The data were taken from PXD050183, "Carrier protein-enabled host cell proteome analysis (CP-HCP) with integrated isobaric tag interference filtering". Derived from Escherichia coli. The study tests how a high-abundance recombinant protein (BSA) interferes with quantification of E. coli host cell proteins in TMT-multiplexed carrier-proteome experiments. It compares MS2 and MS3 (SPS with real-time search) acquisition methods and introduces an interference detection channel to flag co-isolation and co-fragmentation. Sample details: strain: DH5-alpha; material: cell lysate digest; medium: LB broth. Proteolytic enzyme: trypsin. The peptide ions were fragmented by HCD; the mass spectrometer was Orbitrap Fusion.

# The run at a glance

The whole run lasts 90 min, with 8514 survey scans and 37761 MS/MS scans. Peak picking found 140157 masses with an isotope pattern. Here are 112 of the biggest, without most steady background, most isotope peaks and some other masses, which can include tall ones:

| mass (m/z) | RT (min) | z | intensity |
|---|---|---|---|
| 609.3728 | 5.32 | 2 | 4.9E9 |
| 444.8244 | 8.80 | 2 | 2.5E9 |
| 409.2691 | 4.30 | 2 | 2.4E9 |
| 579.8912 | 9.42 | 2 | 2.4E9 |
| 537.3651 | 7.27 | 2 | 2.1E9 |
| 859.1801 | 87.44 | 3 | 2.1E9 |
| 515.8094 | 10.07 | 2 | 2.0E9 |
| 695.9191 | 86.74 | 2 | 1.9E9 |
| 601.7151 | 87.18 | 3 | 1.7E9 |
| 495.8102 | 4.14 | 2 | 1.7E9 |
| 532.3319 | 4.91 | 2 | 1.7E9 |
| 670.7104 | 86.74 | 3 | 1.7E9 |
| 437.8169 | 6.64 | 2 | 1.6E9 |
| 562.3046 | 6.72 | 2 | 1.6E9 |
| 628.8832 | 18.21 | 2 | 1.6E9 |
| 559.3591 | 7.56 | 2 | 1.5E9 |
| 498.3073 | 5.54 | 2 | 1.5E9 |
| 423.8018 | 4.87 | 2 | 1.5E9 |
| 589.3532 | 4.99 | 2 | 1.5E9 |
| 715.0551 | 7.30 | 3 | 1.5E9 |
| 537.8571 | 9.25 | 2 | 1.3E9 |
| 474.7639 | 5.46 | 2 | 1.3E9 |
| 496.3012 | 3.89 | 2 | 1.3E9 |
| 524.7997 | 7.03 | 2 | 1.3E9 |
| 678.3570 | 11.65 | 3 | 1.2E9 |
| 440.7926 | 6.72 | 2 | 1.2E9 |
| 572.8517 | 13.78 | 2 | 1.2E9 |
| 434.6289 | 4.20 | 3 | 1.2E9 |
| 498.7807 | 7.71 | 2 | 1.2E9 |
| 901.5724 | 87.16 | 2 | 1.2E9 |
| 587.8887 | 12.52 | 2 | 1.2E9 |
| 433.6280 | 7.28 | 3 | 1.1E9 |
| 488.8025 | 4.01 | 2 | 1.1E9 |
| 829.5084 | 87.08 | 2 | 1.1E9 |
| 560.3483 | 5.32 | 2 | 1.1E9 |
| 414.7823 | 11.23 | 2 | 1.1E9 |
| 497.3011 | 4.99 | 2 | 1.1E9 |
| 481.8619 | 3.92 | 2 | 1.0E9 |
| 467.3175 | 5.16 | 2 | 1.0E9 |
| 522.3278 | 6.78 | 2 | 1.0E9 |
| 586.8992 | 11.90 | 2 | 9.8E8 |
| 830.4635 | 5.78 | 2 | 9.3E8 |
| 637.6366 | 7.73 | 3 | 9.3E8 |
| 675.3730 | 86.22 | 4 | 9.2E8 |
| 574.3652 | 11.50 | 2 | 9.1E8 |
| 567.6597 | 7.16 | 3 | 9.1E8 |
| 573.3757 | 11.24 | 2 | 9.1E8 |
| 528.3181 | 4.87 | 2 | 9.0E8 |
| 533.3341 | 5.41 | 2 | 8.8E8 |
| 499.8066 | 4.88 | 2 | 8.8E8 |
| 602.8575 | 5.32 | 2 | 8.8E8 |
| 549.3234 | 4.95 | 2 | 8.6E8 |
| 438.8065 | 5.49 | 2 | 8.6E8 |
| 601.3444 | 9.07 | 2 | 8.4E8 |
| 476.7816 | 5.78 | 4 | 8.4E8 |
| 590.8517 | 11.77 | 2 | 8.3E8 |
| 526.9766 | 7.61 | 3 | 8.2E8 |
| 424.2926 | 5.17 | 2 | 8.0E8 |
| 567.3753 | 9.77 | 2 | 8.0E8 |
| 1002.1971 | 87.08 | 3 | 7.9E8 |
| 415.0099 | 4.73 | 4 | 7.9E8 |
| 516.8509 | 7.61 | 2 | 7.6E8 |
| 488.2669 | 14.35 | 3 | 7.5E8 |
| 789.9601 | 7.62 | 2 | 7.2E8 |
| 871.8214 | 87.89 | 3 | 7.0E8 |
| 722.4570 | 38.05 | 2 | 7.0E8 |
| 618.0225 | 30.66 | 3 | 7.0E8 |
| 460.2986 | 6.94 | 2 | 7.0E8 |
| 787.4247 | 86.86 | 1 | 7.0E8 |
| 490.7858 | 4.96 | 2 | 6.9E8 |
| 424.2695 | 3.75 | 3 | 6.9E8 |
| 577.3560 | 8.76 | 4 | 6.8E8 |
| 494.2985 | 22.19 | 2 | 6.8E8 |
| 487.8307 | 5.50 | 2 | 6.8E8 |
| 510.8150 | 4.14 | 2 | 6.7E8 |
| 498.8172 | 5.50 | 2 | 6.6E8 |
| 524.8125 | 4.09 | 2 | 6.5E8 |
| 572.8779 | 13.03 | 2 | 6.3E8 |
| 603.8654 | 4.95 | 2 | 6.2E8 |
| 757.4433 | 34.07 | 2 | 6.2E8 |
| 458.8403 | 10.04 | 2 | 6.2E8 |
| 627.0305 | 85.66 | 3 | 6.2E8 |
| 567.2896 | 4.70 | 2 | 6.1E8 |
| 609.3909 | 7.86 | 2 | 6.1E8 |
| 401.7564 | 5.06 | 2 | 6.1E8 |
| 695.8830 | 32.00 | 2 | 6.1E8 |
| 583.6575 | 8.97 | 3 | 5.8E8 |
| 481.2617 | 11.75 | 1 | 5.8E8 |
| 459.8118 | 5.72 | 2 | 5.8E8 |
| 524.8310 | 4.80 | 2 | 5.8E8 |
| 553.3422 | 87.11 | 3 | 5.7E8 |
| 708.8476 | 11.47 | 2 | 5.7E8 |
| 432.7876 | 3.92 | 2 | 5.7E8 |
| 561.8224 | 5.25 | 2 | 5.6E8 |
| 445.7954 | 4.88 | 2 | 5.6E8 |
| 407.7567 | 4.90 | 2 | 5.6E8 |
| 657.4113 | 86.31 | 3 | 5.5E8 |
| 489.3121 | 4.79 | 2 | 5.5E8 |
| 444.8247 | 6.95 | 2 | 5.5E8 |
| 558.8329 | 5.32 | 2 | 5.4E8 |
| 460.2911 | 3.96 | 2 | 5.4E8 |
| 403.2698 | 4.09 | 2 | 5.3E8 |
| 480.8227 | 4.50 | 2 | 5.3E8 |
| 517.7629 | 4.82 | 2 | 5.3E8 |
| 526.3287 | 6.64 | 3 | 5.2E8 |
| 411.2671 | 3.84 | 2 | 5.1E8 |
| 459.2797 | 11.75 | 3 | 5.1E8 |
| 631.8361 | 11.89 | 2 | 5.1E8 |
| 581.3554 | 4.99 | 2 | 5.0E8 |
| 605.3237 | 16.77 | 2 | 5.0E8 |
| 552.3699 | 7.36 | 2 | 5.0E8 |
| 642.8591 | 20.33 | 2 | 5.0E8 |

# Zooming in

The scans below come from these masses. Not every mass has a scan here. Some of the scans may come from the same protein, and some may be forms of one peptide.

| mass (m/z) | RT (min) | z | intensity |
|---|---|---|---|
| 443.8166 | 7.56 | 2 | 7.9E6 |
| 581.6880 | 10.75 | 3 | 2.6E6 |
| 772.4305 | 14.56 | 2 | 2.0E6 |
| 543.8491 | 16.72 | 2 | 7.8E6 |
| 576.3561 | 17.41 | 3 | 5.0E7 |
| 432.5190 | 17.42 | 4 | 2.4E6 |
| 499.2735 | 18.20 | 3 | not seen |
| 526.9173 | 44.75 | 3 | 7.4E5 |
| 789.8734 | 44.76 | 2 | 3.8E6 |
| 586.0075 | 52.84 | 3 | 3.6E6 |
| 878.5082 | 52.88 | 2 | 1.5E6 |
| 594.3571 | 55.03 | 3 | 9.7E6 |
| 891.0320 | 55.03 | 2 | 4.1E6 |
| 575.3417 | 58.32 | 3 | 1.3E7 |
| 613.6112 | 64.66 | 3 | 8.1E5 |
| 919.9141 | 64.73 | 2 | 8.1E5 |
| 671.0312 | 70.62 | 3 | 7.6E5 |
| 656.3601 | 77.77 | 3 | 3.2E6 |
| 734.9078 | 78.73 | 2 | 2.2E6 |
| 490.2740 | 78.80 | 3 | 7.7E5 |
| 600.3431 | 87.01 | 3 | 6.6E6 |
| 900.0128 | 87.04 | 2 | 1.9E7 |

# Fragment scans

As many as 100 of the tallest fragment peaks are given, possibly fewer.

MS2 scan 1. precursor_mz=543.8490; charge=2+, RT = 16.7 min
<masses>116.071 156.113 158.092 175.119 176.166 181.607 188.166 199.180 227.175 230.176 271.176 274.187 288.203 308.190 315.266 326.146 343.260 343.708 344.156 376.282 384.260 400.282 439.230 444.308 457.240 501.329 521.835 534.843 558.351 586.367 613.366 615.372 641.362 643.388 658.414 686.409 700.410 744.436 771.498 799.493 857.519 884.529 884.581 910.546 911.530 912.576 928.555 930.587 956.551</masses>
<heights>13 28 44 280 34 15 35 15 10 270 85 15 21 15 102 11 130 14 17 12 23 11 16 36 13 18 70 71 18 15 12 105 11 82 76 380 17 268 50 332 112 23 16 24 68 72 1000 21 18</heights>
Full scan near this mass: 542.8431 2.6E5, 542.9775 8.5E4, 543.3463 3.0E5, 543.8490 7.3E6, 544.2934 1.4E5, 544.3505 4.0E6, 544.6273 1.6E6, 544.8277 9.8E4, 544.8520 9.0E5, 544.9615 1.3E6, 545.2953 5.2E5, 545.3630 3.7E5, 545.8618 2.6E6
Assignments: 175.12: y1 +R | 288.20: y2 +L | 586.37: y6 | 643.39: y7 +G | 744.44: y8 +T | 343.26: b1 +[TMT6plex]-L | 444.31: b2 +T | 501.33: b3 +G | 558.35: b4 +G | 615.37: b5 +G | 686.41: b6 +A | 799.49: b7 +L | 912.58: b8 +L | 158.09: y1-NH3 | 271.18: y2-NH3 | 384.26: y3-NH3 | 315.27: a1 | 658.41: a6 | 771.50: a7 | 884.58: a8 | 534.84: precursor-H2O 2+ | 199.18: internal LL-CO | 227.18: internal LL
What it could be: {"[TMT6plex]-LTGGGALLR": "almost certain"}

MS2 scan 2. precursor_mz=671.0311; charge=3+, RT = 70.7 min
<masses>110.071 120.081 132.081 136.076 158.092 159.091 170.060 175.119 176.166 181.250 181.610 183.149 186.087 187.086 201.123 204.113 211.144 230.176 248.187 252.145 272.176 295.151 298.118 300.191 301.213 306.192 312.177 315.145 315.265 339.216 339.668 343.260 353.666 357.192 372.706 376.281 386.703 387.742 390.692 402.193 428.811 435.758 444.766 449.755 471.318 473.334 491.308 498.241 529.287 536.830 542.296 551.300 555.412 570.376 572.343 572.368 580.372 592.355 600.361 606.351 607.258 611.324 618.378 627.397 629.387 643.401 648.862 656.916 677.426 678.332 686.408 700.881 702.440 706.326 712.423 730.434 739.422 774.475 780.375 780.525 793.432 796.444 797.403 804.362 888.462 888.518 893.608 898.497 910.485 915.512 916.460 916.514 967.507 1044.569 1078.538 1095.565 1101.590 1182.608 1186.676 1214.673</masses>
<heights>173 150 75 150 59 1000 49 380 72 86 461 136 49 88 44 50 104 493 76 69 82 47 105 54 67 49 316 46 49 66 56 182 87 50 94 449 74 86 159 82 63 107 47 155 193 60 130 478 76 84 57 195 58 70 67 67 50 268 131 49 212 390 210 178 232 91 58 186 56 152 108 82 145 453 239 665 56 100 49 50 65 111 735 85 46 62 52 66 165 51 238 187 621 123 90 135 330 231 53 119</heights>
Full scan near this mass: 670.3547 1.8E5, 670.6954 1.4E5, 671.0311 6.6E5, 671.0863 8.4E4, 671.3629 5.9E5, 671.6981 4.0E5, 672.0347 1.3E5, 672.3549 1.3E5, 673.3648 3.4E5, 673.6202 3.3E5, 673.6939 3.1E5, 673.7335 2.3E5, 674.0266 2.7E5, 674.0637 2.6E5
Assignments: 175.12: y1 +R | 312.18: y2 +H | 498.24: y4 +GE | 611.32: y5 +L | 797.40: y6 +W | 910.49: y7 +I | 967.51: y8 +G | 1095.57: y9 +Q | 343.26: b1 +[TMT6plex]-I | 471.32: b2 +Q | 572.37: b3 +T | 629.39: b4 +G | 730.43: b5 +T | 916.51: b6 +W | 1044.57: b7 +Q | 1101.59: b8 +G | 1214.67: b9 +I | 158.09: y1-NH3 | 295.15: y2-NH3 | 780.38: y6-NH3 | 390.69: y6-NH3 2+ | 1078.54: y9-NH3 | 712.42: b5-H2O | 898.50: b6-H2O | 315.27: a1 | 702.44: a5 | 888.52: a6 | 1186.68: a9 | 186.09: internal QG | 315.15: internal WQ | 357.19: internal GIW | 110.07: Imm-H | 159.09: Imm-W
What it could be: {"[TMT6plex]-IQTGTWQGIWLGEHR": "almost certain"}
Looks chimeric with: [TMT6plex]-C[Carbamidomethyl]C[Carbamidomethyl]GVPLIANGFTDK[TMT6plex]/3 at m/z 670.70, with 706.33: b4 | 739.42: y4 | 796.44: y5 | 916.46: b6

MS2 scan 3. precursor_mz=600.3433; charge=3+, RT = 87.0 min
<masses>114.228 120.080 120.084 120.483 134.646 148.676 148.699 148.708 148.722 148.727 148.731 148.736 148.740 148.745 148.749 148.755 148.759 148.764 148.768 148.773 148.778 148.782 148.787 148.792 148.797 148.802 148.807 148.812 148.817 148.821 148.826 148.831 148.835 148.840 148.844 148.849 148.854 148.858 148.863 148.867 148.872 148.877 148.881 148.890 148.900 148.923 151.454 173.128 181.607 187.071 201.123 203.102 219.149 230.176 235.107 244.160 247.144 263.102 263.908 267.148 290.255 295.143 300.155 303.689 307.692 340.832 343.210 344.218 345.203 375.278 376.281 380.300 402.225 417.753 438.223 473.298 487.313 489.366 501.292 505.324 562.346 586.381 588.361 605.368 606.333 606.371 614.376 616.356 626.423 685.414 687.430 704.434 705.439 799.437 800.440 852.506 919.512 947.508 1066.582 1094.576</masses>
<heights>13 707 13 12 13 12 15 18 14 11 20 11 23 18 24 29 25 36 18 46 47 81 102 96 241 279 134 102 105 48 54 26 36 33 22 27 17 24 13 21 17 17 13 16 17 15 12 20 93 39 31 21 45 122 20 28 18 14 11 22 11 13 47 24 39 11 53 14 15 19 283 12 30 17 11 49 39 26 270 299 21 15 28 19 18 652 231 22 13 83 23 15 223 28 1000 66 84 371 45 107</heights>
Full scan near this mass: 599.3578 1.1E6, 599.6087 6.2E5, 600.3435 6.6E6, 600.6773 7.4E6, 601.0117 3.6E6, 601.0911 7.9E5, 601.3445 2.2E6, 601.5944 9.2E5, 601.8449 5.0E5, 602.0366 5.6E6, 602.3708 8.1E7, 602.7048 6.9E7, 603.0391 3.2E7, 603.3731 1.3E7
Assignments: 376.28: y1 +K[TMT6plex] | 505.32: y2 +E | 606.37: y3 +T | 303.69: y3 2+ | 705.44: y4 +V | 852.51: y5 +F | 345.20: b1 +[TMT6plex]-D | 402.23: b2 +G | 501.29: b3 +V | 614.38: b4 +I | 685.41: b5 +A | 800.44: b6 +D | 947.51: b7 +F | 1094.58: b8 +F | 487.31: y2-H2O | 244.16: y2-H2O 2+ | 588.36: y3-H2O | 687.43: y4-H2O | 344.22: y4-H2O 2+ | 417.75: y5-H2O 2+ | 473.30: a3 | 586.38: a4 | 919.51: a7 | 1066.58: a8 | 173.13: internal VT-CO | 201.12: internal VT | 120.08: Imm-F
What it could be: {"[TMT6plex]-DGVIADFFVTEK[TMT6plex]": "almost certain"}

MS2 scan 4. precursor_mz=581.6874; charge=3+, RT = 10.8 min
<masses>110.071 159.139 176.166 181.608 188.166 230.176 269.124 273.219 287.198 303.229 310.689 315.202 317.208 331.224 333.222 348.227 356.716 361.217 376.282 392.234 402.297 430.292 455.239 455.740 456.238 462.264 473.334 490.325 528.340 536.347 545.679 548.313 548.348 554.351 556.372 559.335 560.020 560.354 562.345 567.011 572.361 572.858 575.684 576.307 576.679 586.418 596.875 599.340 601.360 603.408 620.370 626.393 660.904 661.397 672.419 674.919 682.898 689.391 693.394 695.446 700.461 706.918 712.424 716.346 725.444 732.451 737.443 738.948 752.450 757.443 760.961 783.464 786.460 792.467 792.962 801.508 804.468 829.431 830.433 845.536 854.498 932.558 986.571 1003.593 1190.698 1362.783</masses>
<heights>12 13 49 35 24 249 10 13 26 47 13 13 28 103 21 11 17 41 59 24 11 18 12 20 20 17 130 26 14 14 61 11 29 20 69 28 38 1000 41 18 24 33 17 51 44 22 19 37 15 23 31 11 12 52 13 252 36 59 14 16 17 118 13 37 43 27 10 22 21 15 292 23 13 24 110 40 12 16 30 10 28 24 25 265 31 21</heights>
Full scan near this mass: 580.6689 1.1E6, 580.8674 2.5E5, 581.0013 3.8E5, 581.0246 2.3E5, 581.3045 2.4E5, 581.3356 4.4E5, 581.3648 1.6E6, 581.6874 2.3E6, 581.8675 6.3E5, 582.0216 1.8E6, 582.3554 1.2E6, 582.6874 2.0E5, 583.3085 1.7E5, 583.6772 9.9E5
Assignments: 376.28: y1 +K[TMT6plex] | 620.37: y3 +PM[Oxidation] | 310.69: y3 2+ | 572.86: y8 2+ | 706.92: y11 2+ +PGN | 331.22: b1 +[TMT6plex]-T | 599.34: b4 +PGN | 712.42: b5 +I | 783.46: b6 +A | 854.50: b7 +A | 562.35: b9 2+ +IR | 556.37: y3-CH4SO | 674.92: y11-CH4SO 2+ | 303.23: a1 | 560.35: precursor-CH4SO 3+ | 575.68: precursor-H2O 3+
What it could be: {"[TMT6plex]-TPGNIAAIRPM[Oxidation]K[TMT6plex]": "highly likely"}

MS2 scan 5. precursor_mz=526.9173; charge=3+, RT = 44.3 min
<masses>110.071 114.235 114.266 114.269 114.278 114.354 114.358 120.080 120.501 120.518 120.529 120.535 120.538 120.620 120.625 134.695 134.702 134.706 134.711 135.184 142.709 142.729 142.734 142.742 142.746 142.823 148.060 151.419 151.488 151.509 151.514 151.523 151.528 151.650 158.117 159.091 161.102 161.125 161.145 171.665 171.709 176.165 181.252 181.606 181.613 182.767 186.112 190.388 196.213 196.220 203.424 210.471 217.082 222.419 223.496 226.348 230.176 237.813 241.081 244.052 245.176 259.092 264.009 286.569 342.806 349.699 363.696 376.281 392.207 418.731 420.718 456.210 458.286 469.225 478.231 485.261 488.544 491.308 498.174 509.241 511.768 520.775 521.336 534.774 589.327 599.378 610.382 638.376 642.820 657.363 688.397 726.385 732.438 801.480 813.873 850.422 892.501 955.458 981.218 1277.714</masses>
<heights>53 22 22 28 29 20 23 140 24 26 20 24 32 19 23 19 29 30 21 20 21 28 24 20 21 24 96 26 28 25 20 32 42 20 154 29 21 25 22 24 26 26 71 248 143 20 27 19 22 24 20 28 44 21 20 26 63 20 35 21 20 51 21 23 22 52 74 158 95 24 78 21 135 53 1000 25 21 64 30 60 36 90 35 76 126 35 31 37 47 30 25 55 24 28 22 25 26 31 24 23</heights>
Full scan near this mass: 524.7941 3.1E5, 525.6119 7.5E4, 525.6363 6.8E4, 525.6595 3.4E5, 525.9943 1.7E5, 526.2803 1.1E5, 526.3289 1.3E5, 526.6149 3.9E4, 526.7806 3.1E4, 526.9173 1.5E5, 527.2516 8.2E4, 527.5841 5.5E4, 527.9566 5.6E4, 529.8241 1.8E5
Assignments: 148.06: y1 +E | 458.29: b2 +[TMT6plex]-ID | 589.33: b3 +M | 726.39: b4 +H | 363.70: b4 2+ | 392.21: b5 2+ +G | 420.72: b6 2+ +G | 955.46: b7 +D | 478.23: b7 2+ | 534.77: b8 2+ +L | 259.09: y2-H2O | 469.23: b7-H2O 2+ | 642.82: b10-H2O 2+ | 217.08: internal SE | 110.07: Imm-H | 120.08: Imm-F
What it could be: {"[TMT6plex]-IDMHGGDLFSEE": "almost certain"}

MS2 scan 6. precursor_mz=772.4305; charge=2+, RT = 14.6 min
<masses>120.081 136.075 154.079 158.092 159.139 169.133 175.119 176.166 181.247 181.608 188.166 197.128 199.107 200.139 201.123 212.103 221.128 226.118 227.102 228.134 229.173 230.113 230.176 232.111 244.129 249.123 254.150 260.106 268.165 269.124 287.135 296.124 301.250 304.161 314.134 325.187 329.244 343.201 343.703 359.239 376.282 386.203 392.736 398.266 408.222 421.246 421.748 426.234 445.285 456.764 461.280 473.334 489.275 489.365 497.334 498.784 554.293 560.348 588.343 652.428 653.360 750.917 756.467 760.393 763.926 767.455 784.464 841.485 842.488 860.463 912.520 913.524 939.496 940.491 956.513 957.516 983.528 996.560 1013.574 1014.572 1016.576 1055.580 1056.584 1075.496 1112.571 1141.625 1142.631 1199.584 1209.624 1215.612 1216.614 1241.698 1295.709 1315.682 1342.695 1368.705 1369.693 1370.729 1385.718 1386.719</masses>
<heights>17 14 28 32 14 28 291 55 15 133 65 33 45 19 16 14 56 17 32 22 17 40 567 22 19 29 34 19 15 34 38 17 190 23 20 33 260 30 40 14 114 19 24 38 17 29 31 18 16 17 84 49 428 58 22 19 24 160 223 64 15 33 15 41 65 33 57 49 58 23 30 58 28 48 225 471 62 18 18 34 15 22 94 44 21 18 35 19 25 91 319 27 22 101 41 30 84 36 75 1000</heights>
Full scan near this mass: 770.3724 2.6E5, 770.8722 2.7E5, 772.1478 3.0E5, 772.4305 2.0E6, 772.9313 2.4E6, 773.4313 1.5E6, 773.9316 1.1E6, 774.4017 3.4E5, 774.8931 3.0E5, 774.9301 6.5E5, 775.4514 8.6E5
Assignments: 175.12: y1 +R | 304.16: y2 +E | 760.39: y7 | 956.51: y9 +PV | 1055.58: y10 +V | 1215.61: y11 +C[Carbamidomethyl] | 329.24: b1 +[TMT6plex]-V | 489.28: b2 +C[Carbamidomethyl] | 588.34: b3 +V | 784.46: b5 +PV | 841.49: b6 +G | 912.52: b7 +A | 1013.57: b8 +T | 1141.63: b9 +Q | 158.09: y1-NH3 | 287.14: y2-NH3 | 386.20: y3-NH3 | 939.50: y9-NH3 | 301.25: a1 | 461.28: a2 | 560.35: a3 | 756.47: a5 | 763.93: precursor-NH3 2+ | 212.10: internal GAT-H2O | 228.13: internal VGA | 230.11: internal GAT | 254.15: internal PVG | 325.19: internal PVGA | 426.23: internal PVGAT | 554.29: internal PVGATQ
What it could be: {"[TMT6plex]-VC[Carbamidomethyl]VPVGATQVER": "almost certain"}

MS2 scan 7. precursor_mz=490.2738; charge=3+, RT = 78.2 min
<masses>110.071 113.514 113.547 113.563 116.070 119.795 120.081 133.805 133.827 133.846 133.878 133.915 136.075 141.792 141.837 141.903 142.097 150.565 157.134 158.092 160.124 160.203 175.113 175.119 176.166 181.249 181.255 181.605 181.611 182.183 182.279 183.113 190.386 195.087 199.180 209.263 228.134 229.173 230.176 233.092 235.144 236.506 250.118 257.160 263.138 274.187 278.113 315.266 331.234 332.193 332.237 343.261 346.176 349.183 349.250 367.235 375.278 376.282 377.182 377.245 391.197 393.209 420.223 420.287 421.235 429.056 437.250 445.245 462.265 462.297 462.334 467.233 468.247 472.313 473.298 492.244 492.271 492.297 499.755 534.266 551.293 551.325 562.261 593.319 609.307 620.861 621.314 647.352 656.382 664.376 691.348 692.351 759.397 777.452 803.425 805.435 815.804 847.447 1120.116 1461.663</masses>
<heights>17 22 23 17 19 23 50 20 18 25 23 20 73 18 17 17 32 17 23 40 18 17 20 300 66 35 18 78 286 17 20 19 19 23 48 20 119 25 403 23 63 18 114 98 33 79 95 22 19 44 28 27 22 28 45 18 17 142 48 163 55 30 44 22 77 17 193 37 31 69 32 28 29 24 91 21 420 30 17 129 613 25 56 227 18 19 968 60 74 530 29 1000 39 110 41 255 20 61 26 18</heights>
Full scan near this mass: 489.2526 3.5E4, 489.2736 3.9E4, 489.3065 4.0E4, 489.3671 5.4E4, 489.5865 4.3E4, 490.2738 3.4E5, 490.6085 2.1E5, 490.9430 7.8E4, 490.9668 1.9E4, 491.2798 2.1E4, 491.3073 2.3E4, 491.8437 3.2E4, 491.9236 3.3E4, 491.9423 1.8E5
Assignments: 175.12: y1 +R | 274.19: y2 +V | 437.25: y3 +Y | 551.29: y4 +N | 664.38: y5 +I | 777.45: y6 +I | 377.25: b1 +[TMT6plex]-F | 492.27: b2 +D | 621.31: b3 +E | 692.35: b4 +A | 805.44: b5 +I | 158.09: y1-NH3 | 257.16: y2-NH3 | 420.22: y3-NH3 | 534.27: y4-NH3 | 647.35: y5-NH3 | 349.25: a1 | 593.32: a3 | 228.13: internal IN | 235.14: internal YV-CO | 250.12: internal NY-CO | 263.14: internal YV | 278.11: internal NY | 377.18: internal NYV | 391.20: internal INY | 120.08: Imm-F | 136.08: Imm-Y
What it could be: {"[TMT6plex]-FDEAIINYVR": "almost certain"}

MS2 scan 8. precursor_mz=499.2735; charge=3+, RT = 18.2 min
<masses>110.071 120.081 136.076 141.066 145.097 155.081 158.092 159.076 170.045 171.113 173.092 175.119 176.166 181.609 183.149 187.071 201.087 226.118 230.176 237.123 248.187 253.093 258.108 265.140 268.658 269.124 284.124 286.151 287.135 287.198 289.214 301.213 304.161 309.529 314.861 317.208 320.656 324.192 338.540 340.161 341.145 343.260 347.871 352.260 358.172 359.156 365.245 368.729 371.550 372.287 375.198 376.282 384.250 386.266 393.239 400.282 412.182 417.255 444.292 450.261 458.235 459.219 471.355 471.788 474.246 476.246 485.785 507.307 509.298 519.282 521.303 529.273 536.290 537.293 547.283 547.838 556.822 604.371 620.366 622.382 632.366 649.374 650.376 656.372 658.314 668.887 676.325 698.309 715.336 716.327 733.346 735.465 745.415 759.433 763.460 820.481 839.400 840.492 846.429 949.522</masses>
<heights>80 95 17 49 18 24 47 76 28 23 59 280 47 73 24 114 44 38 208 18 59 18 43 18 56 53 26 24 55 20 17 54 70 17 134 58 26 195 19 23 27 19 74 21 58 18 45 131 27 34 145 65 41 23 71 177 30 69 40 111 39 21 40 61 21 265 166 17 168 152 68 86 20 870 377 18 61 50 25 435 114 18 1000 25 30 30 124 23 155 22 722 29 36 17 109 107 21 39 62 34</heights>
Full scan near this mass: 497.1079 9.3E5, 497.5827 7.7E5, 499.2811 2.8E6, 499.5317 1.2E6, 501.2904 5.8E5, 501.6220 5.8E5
Assignments: 175.12: y1 +R | 304.16: y2 +E | 375.20: y3 +A | 476.25: y4 +T | 547.28: y5 +A | 676.33: y6 +E | 733.35: y7 +G | 846.43: y8 +I | 450.26: b2 +[TMT6plex]-YG | 537.29: b3 +S | 650.38: b4 +L | 763.46: b5 +I | 820.48: b6 +G | 949.52: b7 +E | 158.09: y1-NH3 | 286.15: y2-H2O | 287.14: y2-NH3 | 358.17: y3-NH3 | 458.24: y4-H2O | 459.22: y4-NH3 | 529.27: y5-H2O | 265.14: y5-H2O 2+ | 658.31: y6-H2O | 715.34: y7-H2O | 716.33: y7-NH3 | 519.28: b3-H2O | 632.37: b4-H2O | 509.30: a3 | 145.10: internal AT-CO | 155.08: internal AT-H2O | 159.08: internal GE-CO | 171.11: internal IG | 173.09: internal AT | 187.07: internal GE | 201.09: internal EA | 258.11: internal GEA | 359.16: internal GEAT | 136.08: Imm-Y
What it could be: {"[TMT6plex]-YGSLIGEATAER": "almost certain"}

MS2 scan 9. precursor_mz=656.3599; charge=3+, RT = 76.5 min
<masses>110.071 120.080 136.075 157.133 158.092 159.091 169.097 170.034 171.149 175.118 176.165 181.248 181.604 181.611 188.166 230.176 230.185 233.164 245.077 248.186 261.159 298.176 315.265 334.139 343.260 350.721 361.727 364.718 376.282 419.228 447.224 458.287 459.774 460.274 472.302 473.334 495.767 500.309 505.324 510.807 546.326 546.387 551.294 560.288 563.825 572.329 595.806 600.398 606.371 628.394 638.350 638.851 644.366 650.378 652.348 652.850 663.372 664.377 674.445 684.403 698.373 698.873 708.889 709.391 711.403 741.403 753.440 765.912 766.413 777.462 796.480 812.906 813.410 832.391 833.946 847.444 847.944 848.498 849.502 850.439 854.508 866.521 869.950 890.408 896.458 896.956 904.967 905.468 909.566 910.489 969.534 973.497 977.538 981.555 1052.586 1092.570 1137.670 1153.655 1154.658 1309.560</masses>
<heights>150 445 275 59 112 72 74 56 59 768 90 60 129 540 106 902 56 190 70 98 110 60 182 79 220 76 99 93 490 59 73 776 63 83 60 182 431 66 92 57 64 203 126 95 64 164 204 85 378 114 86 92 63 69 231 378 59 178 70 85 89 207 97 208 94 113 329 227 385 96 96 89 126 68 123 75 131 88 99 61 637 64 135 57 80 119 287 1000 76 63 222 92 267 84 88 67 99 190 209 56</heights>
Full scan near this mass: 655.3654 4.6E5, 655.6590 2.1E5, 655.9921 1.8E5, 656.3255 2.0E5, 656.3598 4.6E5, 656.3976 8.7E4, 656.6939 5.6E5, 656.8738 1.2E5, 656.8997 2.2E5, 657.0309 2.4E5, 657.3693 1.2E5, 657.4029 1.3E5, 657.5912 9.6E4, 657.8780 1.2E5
Relative to scan 7, this peptide measures about 498.26 Da heavier. Recurring here: that scan's y1, y4, y5 and y6.
Assignments: 175.12: y1 +R | 551.29: y4 +NYV | 664.38: y5 +I | 777.46: y6 +I | 848.50: y7 +A | 977.54: y8 +E | 1092.57: y9 +D | 698.37: y11 2+ +RF | 812.91: y14 2+ +GGD | 343.26: b1 +[TMT6plex]-I | 572.33: b4 +GGD | 364.72: b5 2+ +R | 495.77: b7 2+ +FD | 560.29: b8 2+ +E | 595.81: b9 2+ +A | 652.35: b10 2+ +I | 708.89: b11 2+ +I | 765.91: b12 2+ +N | 847.44: b13 2+ +Y | 158.09: y1-NH3 | 711.40: b5-NH3 | 973.50: b7-NH3 | 315.27: a1 | 120.08: Imm-F | 136.08: Imm-Y | 766.41: b12 2+ isotope | 813.41: y14 2+ isotope | 847.94: b13 2+ isotope
What it could be: {"[TMT6plex]-IGGDRFDEAIINYVR": "almost certain"}

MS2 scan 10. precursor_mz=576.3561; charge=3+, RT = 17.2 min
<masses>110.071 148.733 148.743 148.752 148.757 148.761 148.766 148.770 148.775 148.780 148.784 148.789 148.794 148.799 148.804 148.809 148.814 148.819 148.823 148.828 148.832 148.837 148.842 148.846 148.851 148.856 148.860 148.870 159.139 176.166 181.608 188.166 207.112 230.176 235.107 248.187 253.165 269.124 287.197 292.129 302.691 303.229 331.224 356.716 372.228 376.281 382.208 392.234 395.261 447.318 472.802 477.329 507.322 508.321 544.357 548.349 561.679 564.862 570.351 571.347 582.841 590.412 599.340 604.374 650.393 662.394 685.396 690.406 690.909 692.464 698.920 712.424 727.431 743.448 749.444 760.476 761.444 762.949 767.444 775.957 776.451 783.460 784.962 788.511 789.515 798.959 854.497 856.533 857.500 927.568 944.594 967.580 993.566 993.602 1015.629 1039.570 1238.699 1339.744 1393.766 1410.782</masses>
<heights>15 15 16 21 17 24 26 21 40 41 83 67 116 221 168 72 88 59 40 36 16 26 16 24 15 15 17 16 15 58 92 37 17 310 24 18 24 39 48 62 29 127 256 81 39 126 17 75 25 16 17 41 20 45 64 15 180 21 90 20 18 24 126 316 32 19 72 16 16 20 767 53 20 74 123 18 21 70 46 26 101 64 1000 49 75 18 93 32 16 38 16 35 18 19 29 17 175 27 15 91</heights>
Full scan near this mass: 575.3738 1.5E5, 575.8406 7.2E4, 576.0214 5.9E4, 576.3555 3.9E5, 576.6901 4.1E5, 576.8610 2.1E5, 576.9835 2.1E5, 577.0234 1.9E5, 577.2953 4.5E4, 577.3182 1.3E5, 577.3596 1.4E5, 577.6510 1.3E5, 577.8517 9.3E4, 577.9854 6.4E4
Relative to scan 4, the neutral mass is about 15.99 Da lighter. Recurring here: scan 4's b1, b4, b5, b6, b7 and y1. Moved by the same mass, divided by the ion's charge: scan 4's y3 to 604.37, y3 2+ to 302.69, y8 2+ to 564.86, y11 2+ to 698.92.
Assignments: 376.28: y1 +K[TMT6plex] | 507.32: y2 +M | 604.37: y3 +P | 302.69: y3 2+ | 760.48: y4 +R | 944.59: y6 +AI | 472.80: y6 2+ | 1015.63: y7 +A | 508.32: y7 2+ | 564.86: y8 2+ +I | 650.39: y10 2+ +GN | 698.92: y11 2+ +P | 331.22: b1 +[TMT6plex]-T | 599.34: b4 +PGN | 712.42: b5 +I | 783.46: b6 +A | 854.50: b7 +A | 967.58: b8 +I | 743.45: y4-NH3 | 372.23: y4-NH3 2+ | 856.53: y5-NH3 | 927.57: y6-NH3 | 690.41: y11-NH3 2+ | 303.23: a1 | 571.35: a4 | 570.35: precursor-H2O 3+ | 269.12: internal PGN | 382.21: internal PGNI | 690.91: y11-NH3 2+ isotope
What it could be: {"[TMT6plex]-TPGNIAAIRPMK[TMT6plex]": "almost certain"}

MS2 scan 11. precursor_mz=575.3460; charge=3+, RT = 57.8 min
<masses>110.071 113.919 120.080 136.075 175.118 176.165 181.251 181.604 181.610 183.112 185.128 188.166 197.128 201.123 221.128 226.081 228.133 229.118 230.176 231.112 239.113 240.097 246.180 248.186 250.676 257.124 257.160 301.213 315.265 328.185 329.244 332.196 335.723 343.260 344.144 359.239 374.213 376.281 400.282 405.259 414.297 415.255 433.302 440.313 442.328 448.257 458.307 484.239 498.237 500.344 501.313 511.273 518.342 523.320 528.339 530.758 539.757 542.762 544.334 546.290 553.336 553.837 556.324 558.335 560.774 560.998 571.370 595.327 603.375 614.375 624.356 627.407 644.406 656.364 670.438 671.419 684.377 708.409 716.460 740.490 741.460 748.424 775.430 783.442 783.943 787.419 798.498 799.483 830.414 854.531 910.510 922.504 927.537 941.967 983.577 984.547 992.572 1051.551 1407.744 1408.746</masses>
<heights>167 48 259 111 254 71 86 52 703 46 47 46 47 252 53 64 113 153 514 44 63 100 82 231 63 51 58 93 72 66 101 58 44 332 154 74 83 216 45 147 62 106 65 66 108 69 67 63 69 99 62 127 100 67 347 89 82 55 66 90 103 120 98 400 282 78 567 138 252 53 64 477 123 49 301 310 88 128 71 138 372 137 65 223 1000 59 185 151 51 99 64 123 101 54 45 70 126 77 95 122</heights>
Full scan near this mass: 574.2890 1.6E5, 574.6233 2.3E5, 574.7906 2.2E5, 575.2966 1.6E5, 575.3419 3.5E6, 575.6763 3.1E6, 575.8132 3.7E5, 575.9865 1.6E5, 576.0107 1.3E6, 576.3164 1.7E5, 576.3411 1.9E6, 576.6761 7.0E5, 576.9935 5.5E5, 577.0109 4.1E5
Assignments: 175.12: y1 +R | 359.24: y3 +AI | 458.31: y4 +V | 644.41: y6 +SV | 741.46: y7 +P | 984.55: y9 +NE | 415.26: b2 +[TMT6plex]-QG | 528.34: b3 +I | 627.41: b4 +V | 740.49: b5 +L | 854.53: b6 +N | 983.58: b7 +E | 500.34: a3
What it could be: {"[TMT6plex]-QGIVLNEPSVVAIR": "almost certain"}

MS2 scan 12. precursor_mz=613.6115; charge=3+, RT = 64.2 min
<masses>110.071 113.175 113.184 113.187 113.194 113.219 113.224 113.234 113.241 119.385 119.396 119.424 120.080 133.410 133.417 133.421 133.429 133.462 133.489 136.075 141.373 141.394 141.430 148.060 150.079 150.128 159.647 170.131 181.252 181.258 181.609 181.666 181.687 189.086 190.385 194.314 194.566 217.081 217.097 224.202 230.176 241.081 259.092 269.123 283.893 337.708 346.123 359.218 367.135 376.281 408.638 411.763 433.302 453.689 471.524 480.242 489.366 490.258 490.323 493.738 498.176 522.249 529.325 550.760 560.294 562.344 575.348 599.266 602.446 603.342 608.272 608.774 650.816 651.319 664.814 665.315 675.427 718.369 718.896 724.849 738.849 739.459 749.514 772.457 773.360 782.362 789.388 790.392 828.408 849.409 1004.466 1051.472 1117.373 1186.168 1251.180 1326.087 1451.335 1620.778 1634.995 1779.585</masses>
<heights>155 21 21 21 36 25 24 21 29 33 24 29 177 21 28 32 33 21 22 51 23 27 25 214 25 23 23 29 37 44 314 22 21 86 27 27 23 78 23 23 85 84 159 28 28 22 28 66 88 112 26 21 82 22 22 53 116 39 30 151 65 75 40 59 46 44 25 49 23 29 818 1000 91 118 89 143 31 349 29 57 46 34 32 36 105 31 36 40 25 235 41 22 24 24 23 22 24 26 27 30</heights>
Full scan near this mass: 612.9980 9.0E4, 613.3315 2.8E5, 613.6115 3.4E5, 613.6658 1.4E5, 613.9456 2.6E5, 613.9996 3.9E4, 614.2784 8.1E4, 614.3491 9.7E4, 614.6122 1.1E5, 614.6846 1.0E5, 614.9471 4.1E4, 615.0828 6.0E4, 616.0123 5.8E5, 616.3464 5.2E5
Compared with scan 5, this peptide measures about 260.08 Da heavier. The peaks in common include scan 5's y1. Shifted by that mass, divided by the ion's charge: scan 5's b2 to 718.37 (b4 here), b3 to 849.41 (b5 here), b4 2+ to 493.74 (b6 2+ here), b5 2+ to 522.25 (b7 2+ here), b6 2+ to 550.76 (b8 2+ here).
Assignments: 148.06: y1 +E | 359.22: b1 +[TMT6plex]-E | 490.26: b2 +M | 603.34: b3 +I | 718.37: b4 +D | 849.41: b5 +M | 493.74: b6 2+ +H | 522.25: b7 2+ +G | 550.76: b8 2+ +G | 608.27: b9 2+ +D | 664.81: b10 2+ +L | 259.09: y2-H2O | 346.12: y3-H2O | 599.27: b9-H2O 2+ | 575.35: a3 | 367.14: internal HGGD | 110.07: Imm-H | 120.08: Imm-F | 608.77: b9 2+ isotope | 665.32: b10 2+ isotope
What it could be: {"[TMT6plex]-EMIDMHGGDLFSEE": "almost certain"}

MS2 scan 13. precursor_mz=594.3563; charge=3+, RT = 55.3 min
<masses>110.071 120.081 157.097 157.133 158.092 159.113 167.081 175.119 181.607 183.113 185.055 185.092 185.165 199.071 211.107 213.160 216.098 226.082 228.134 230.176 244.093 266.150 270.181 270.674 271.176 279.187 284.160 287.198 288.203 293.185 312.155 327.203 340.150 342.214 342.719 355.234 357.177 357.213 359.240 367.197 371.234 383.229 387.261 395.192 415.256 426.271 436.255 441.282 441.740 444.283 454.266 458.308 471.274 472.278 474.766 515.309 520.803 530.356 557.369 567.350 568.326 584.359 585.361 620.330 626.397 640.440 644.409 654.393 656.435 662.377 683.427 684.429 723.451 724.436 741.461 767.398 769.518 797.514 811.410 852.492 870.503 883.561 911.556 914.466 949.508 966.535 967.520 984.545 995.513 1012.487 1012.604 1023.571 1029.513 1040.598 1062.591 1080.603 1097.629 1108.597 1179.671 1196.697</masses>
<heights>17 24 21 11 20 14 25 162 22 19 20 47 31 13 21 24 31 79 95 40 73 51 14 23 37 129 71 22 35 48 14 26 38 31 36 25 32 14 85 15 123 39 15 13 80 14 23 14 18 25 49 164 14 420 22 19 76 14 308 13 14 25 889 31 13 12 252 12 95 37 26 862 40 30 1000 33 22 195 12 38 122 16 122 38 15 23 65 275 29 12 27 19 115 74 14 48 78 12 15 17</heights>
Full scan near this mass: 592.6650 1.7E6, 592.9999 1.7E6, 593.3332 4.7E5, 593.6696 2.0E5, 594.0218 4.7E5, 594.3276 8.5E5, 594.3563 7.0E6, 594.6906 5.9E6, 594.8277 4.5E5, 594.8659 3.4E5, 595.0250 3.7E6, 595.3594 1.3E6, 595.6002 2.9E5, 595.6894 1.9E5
Relative to scan 11, the neutral mass is about 57.03 Da heavier. Shared peaks include that scan's y1, y3, y4, y6, y7 and y9. Shifted by that mass: scan 11's b3 to 585.36 (b4 here), b4 to 684.43 (b5 here), b5 to 797.51 (b6 here), b6 to 911.56 (b7 here), b7 to 1040.60 (b8 here).
Assignments: 175.12: y1 +R | 288.20: y2 +I | 359.24: y3 +A | 458.31: y4 +V | 644.41: y6 +SV | 741.46: y7 +P | 371.23: y7 2+ | 870.50: y8 +E | 984.55: y9 +N | 1097.63: y10 +L | 1196.70: y11 +V | 585.36: b4 | 684.43: b5 +V | 797.51: b6 +L | 911.56: b7 +N | 1040.60: b8 +E | 158.09: y1-NH3 | 271.18: y2-NH3 | 342.21: y3-NH3 | 441.28: y4-NH3 | 626.40: y6-H2O | 723.45: y7-H2O | 724.44: y7-NH3 | 852.49: y8-H2O | 966.54: y9-H2O | 967.52: y9-NH3 | 1080.60: y10-NH3 | 1179.67: y11-NH3 | 454.27: b3-H2O | 567.35: b4-H2O | 568.33: b4-NH3 | 1023.57: b8-NH3 | 883.56: a7 | 1012.60: a8 | 157.10: internal PS-CO | 167.08: internal PS-H2O | 185.09: internal PS | 185.17: internal IV-CO | 213.16: internal IV | 216.10: internal NE-CO | 226.08: internal NE-H2O | 228.13: internal LN | 244.09: internal NE | 266.15: internal PSV-H2O | 270.18: internal GIV | 284.16: internal PSV | 327.20: internal VLN | 357.18: internal LNE | 357.21: internal SVVA | 383.23: internal PSVV
What it could be: {"[TMT6plex]-GQGIVLNEPSVVAIR": "almost certain"}

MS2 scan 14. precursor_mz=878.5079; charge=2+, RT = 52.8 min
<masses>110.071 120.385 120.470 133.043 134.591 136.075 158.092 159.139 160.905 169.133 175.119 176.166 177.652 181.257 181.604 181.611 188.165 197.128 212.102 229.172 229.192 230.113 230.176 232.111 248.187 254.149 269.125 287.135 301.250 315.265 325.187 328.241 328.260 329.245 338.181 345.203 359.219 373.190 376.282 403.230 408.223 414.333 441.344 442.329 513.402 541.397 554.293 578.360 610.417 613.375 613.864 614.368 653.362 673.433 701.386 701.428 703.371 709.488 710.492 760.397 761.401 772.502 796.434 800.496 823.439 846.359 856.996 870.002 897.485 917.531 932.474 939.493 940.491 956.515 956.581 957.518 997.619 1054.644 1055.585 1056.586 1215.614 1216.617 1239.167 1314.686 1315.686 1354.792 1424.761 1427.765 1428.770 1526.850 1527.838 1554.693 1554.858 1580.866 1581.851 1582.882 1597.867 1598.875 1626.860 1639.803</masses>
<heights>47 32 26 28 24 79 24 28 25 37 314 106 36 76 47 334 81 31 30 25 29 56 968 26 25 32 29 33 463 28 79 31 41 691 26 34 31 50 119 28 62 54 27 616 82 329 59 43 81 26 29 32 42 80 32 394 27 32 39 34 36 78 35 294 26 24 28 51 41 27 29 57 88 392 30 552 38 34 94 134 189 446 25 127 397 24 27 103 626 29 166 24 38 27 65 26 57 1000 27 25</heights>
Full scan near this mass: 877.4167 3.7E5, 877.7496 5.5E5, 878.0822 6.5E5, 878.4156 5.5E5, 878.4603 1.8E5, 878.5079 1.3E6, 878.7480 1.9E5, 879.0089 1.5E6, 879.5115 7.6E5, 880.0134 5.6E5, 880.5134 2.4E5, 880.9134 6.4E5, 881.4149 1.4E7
Compared with scan 6, the neutral mass is about 212.15 Da heavier. Shared peaks include that scan's b1, y1, y7, y9, y10 and y11. Moved by the same mass: scan 6's b2 to 701.43 (b4 here), b3 to 800.50 (b5 here).
Assignments: 175.12: y1 +R | 403.23: y3 +VE | 703.37: y6 +ATQ | 760.40: y7 +G | 956.52: y9 +PV | 1055.59: y10 +V | 1215.61: y11 +C[Carbamidomethyl] | 1314.69: y12 +V | 1427.77: y13 +L | 329.25: b1 +[TMT6plex]-V | 442.33: b2 +L | 541.40: b3 +V | 701.43: b4 +C[Carbamidomethyl] | 800.50: b5 +V | 158.09: y1-NH3 | 287.14: y2-NH3 | 939.49: y9-NH3 | 301.25: a1 | 414.33: a2 | 513.40: a3 | 870.00: precursor-NH3 2+ | 212.10: internal GAT-H2O | 230.11: internal GAT | 254.15: internal PVG | 325.19: internal PVGA | 373.19: internal LVC[Carbamidomethyl] | 554.29: internal PVGATQ | 133.04: Imm-C(cam)
What it could be: {"[TMT6plex]-VLVC[Carbamidomethyl]VPVGATQVER": "almost certain"}

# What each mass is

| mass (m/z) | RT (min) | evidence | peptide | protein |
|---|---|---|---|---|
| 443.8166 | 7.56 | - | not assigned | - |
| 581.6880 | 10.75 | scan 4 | [TMT6plex]-TPGNIAAIRPM[Oxidation]K[TMT6plex] | mreB |
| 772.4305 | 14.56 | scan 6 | [TMT6plex]-VC[Carbamidomethyl]VPVGATQVER | mreB |
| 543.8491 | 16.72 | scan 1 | [TMT6plex]-LTGGGALLR | mreB |
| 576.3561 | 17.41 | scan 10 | [TMT6plex]-TPGNIAAIRPMK[TMT6plex] | mreB |
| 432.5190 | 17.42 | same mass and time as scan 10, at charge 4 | [TMT6plex]-TPGNIAAIRPMK[TMT6plex] | mreB |
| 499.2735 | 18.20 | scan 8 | [TMT6plex]-YGSLIGEATAER | mreB |
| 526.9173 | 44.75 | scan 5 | [TMT6plex]-IDMHGGDLFSEE | mreB |
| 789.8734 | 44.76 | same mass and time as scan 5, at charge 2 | [TMT6plex]-IDMHGGDLFSEE | mreB |
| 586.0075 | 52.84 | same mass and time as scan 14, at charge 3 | [TMT6plex]-VLVC[Carbamidomethyl]VPVGATQVER | mreB |
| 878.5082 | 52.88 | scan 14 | [TMT6plex]-VLVC[Carbamidomethyl]VPVGATQVER | mreB |
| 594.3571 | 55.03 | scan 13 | [TMT6plex]-GQGIVLNEPSVVAIR | mreB |
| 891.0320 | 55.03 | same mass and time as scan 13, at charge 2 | [TMT6plex]-GQGIVLNEPSVVAIR | mreB |
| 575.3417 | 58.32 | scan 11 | [TMT6plex]-QGIVLNEPSVVAIR | mreB |
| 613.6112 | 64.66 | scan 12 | [TMT6plex]-EMIDMHGGDLFSEE | mreB |
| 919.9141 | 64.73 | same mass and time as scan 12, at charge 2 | [TMT6plex]-EMIDMHGGDLFSEE | mreB |
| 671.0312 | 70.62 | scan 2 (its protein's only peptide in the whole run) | [TMT6plex]-IQTGTWQGIWLGEHR | yjbQ (rests on one peptide) |
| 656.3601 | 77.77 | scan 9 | [TMT6plex]-IGGDRFDEAIINYVR | mreB |
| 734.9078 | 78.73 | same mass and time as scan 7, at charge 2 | [TMT6plex]-FDEAIINYVR | mreB |
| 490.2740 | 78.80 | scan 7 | [TMT6plex]-FDEAIINYVR | mreB |
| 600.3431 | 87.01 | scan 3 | [TMT6plex]-DGVIADFFVTEK[TMT6plex] | mreB |
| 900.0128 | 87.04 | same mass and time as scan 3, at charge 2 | [TMT6plex]-DGVIADFFVTEK[TMT6plex] | mreB |

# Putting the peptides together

- Scans 1, 3, 4, 5, 6, 7, 8, 9, 10, 11, 12, 13 and 14: 12 peptides of Cell shape-determining protein MreB (mreB, P0A9X4). These scans cover residues 28-42, 66-89, 110-123, 189-203, 206-217, 293-301 and 334-347 of its 347 residues.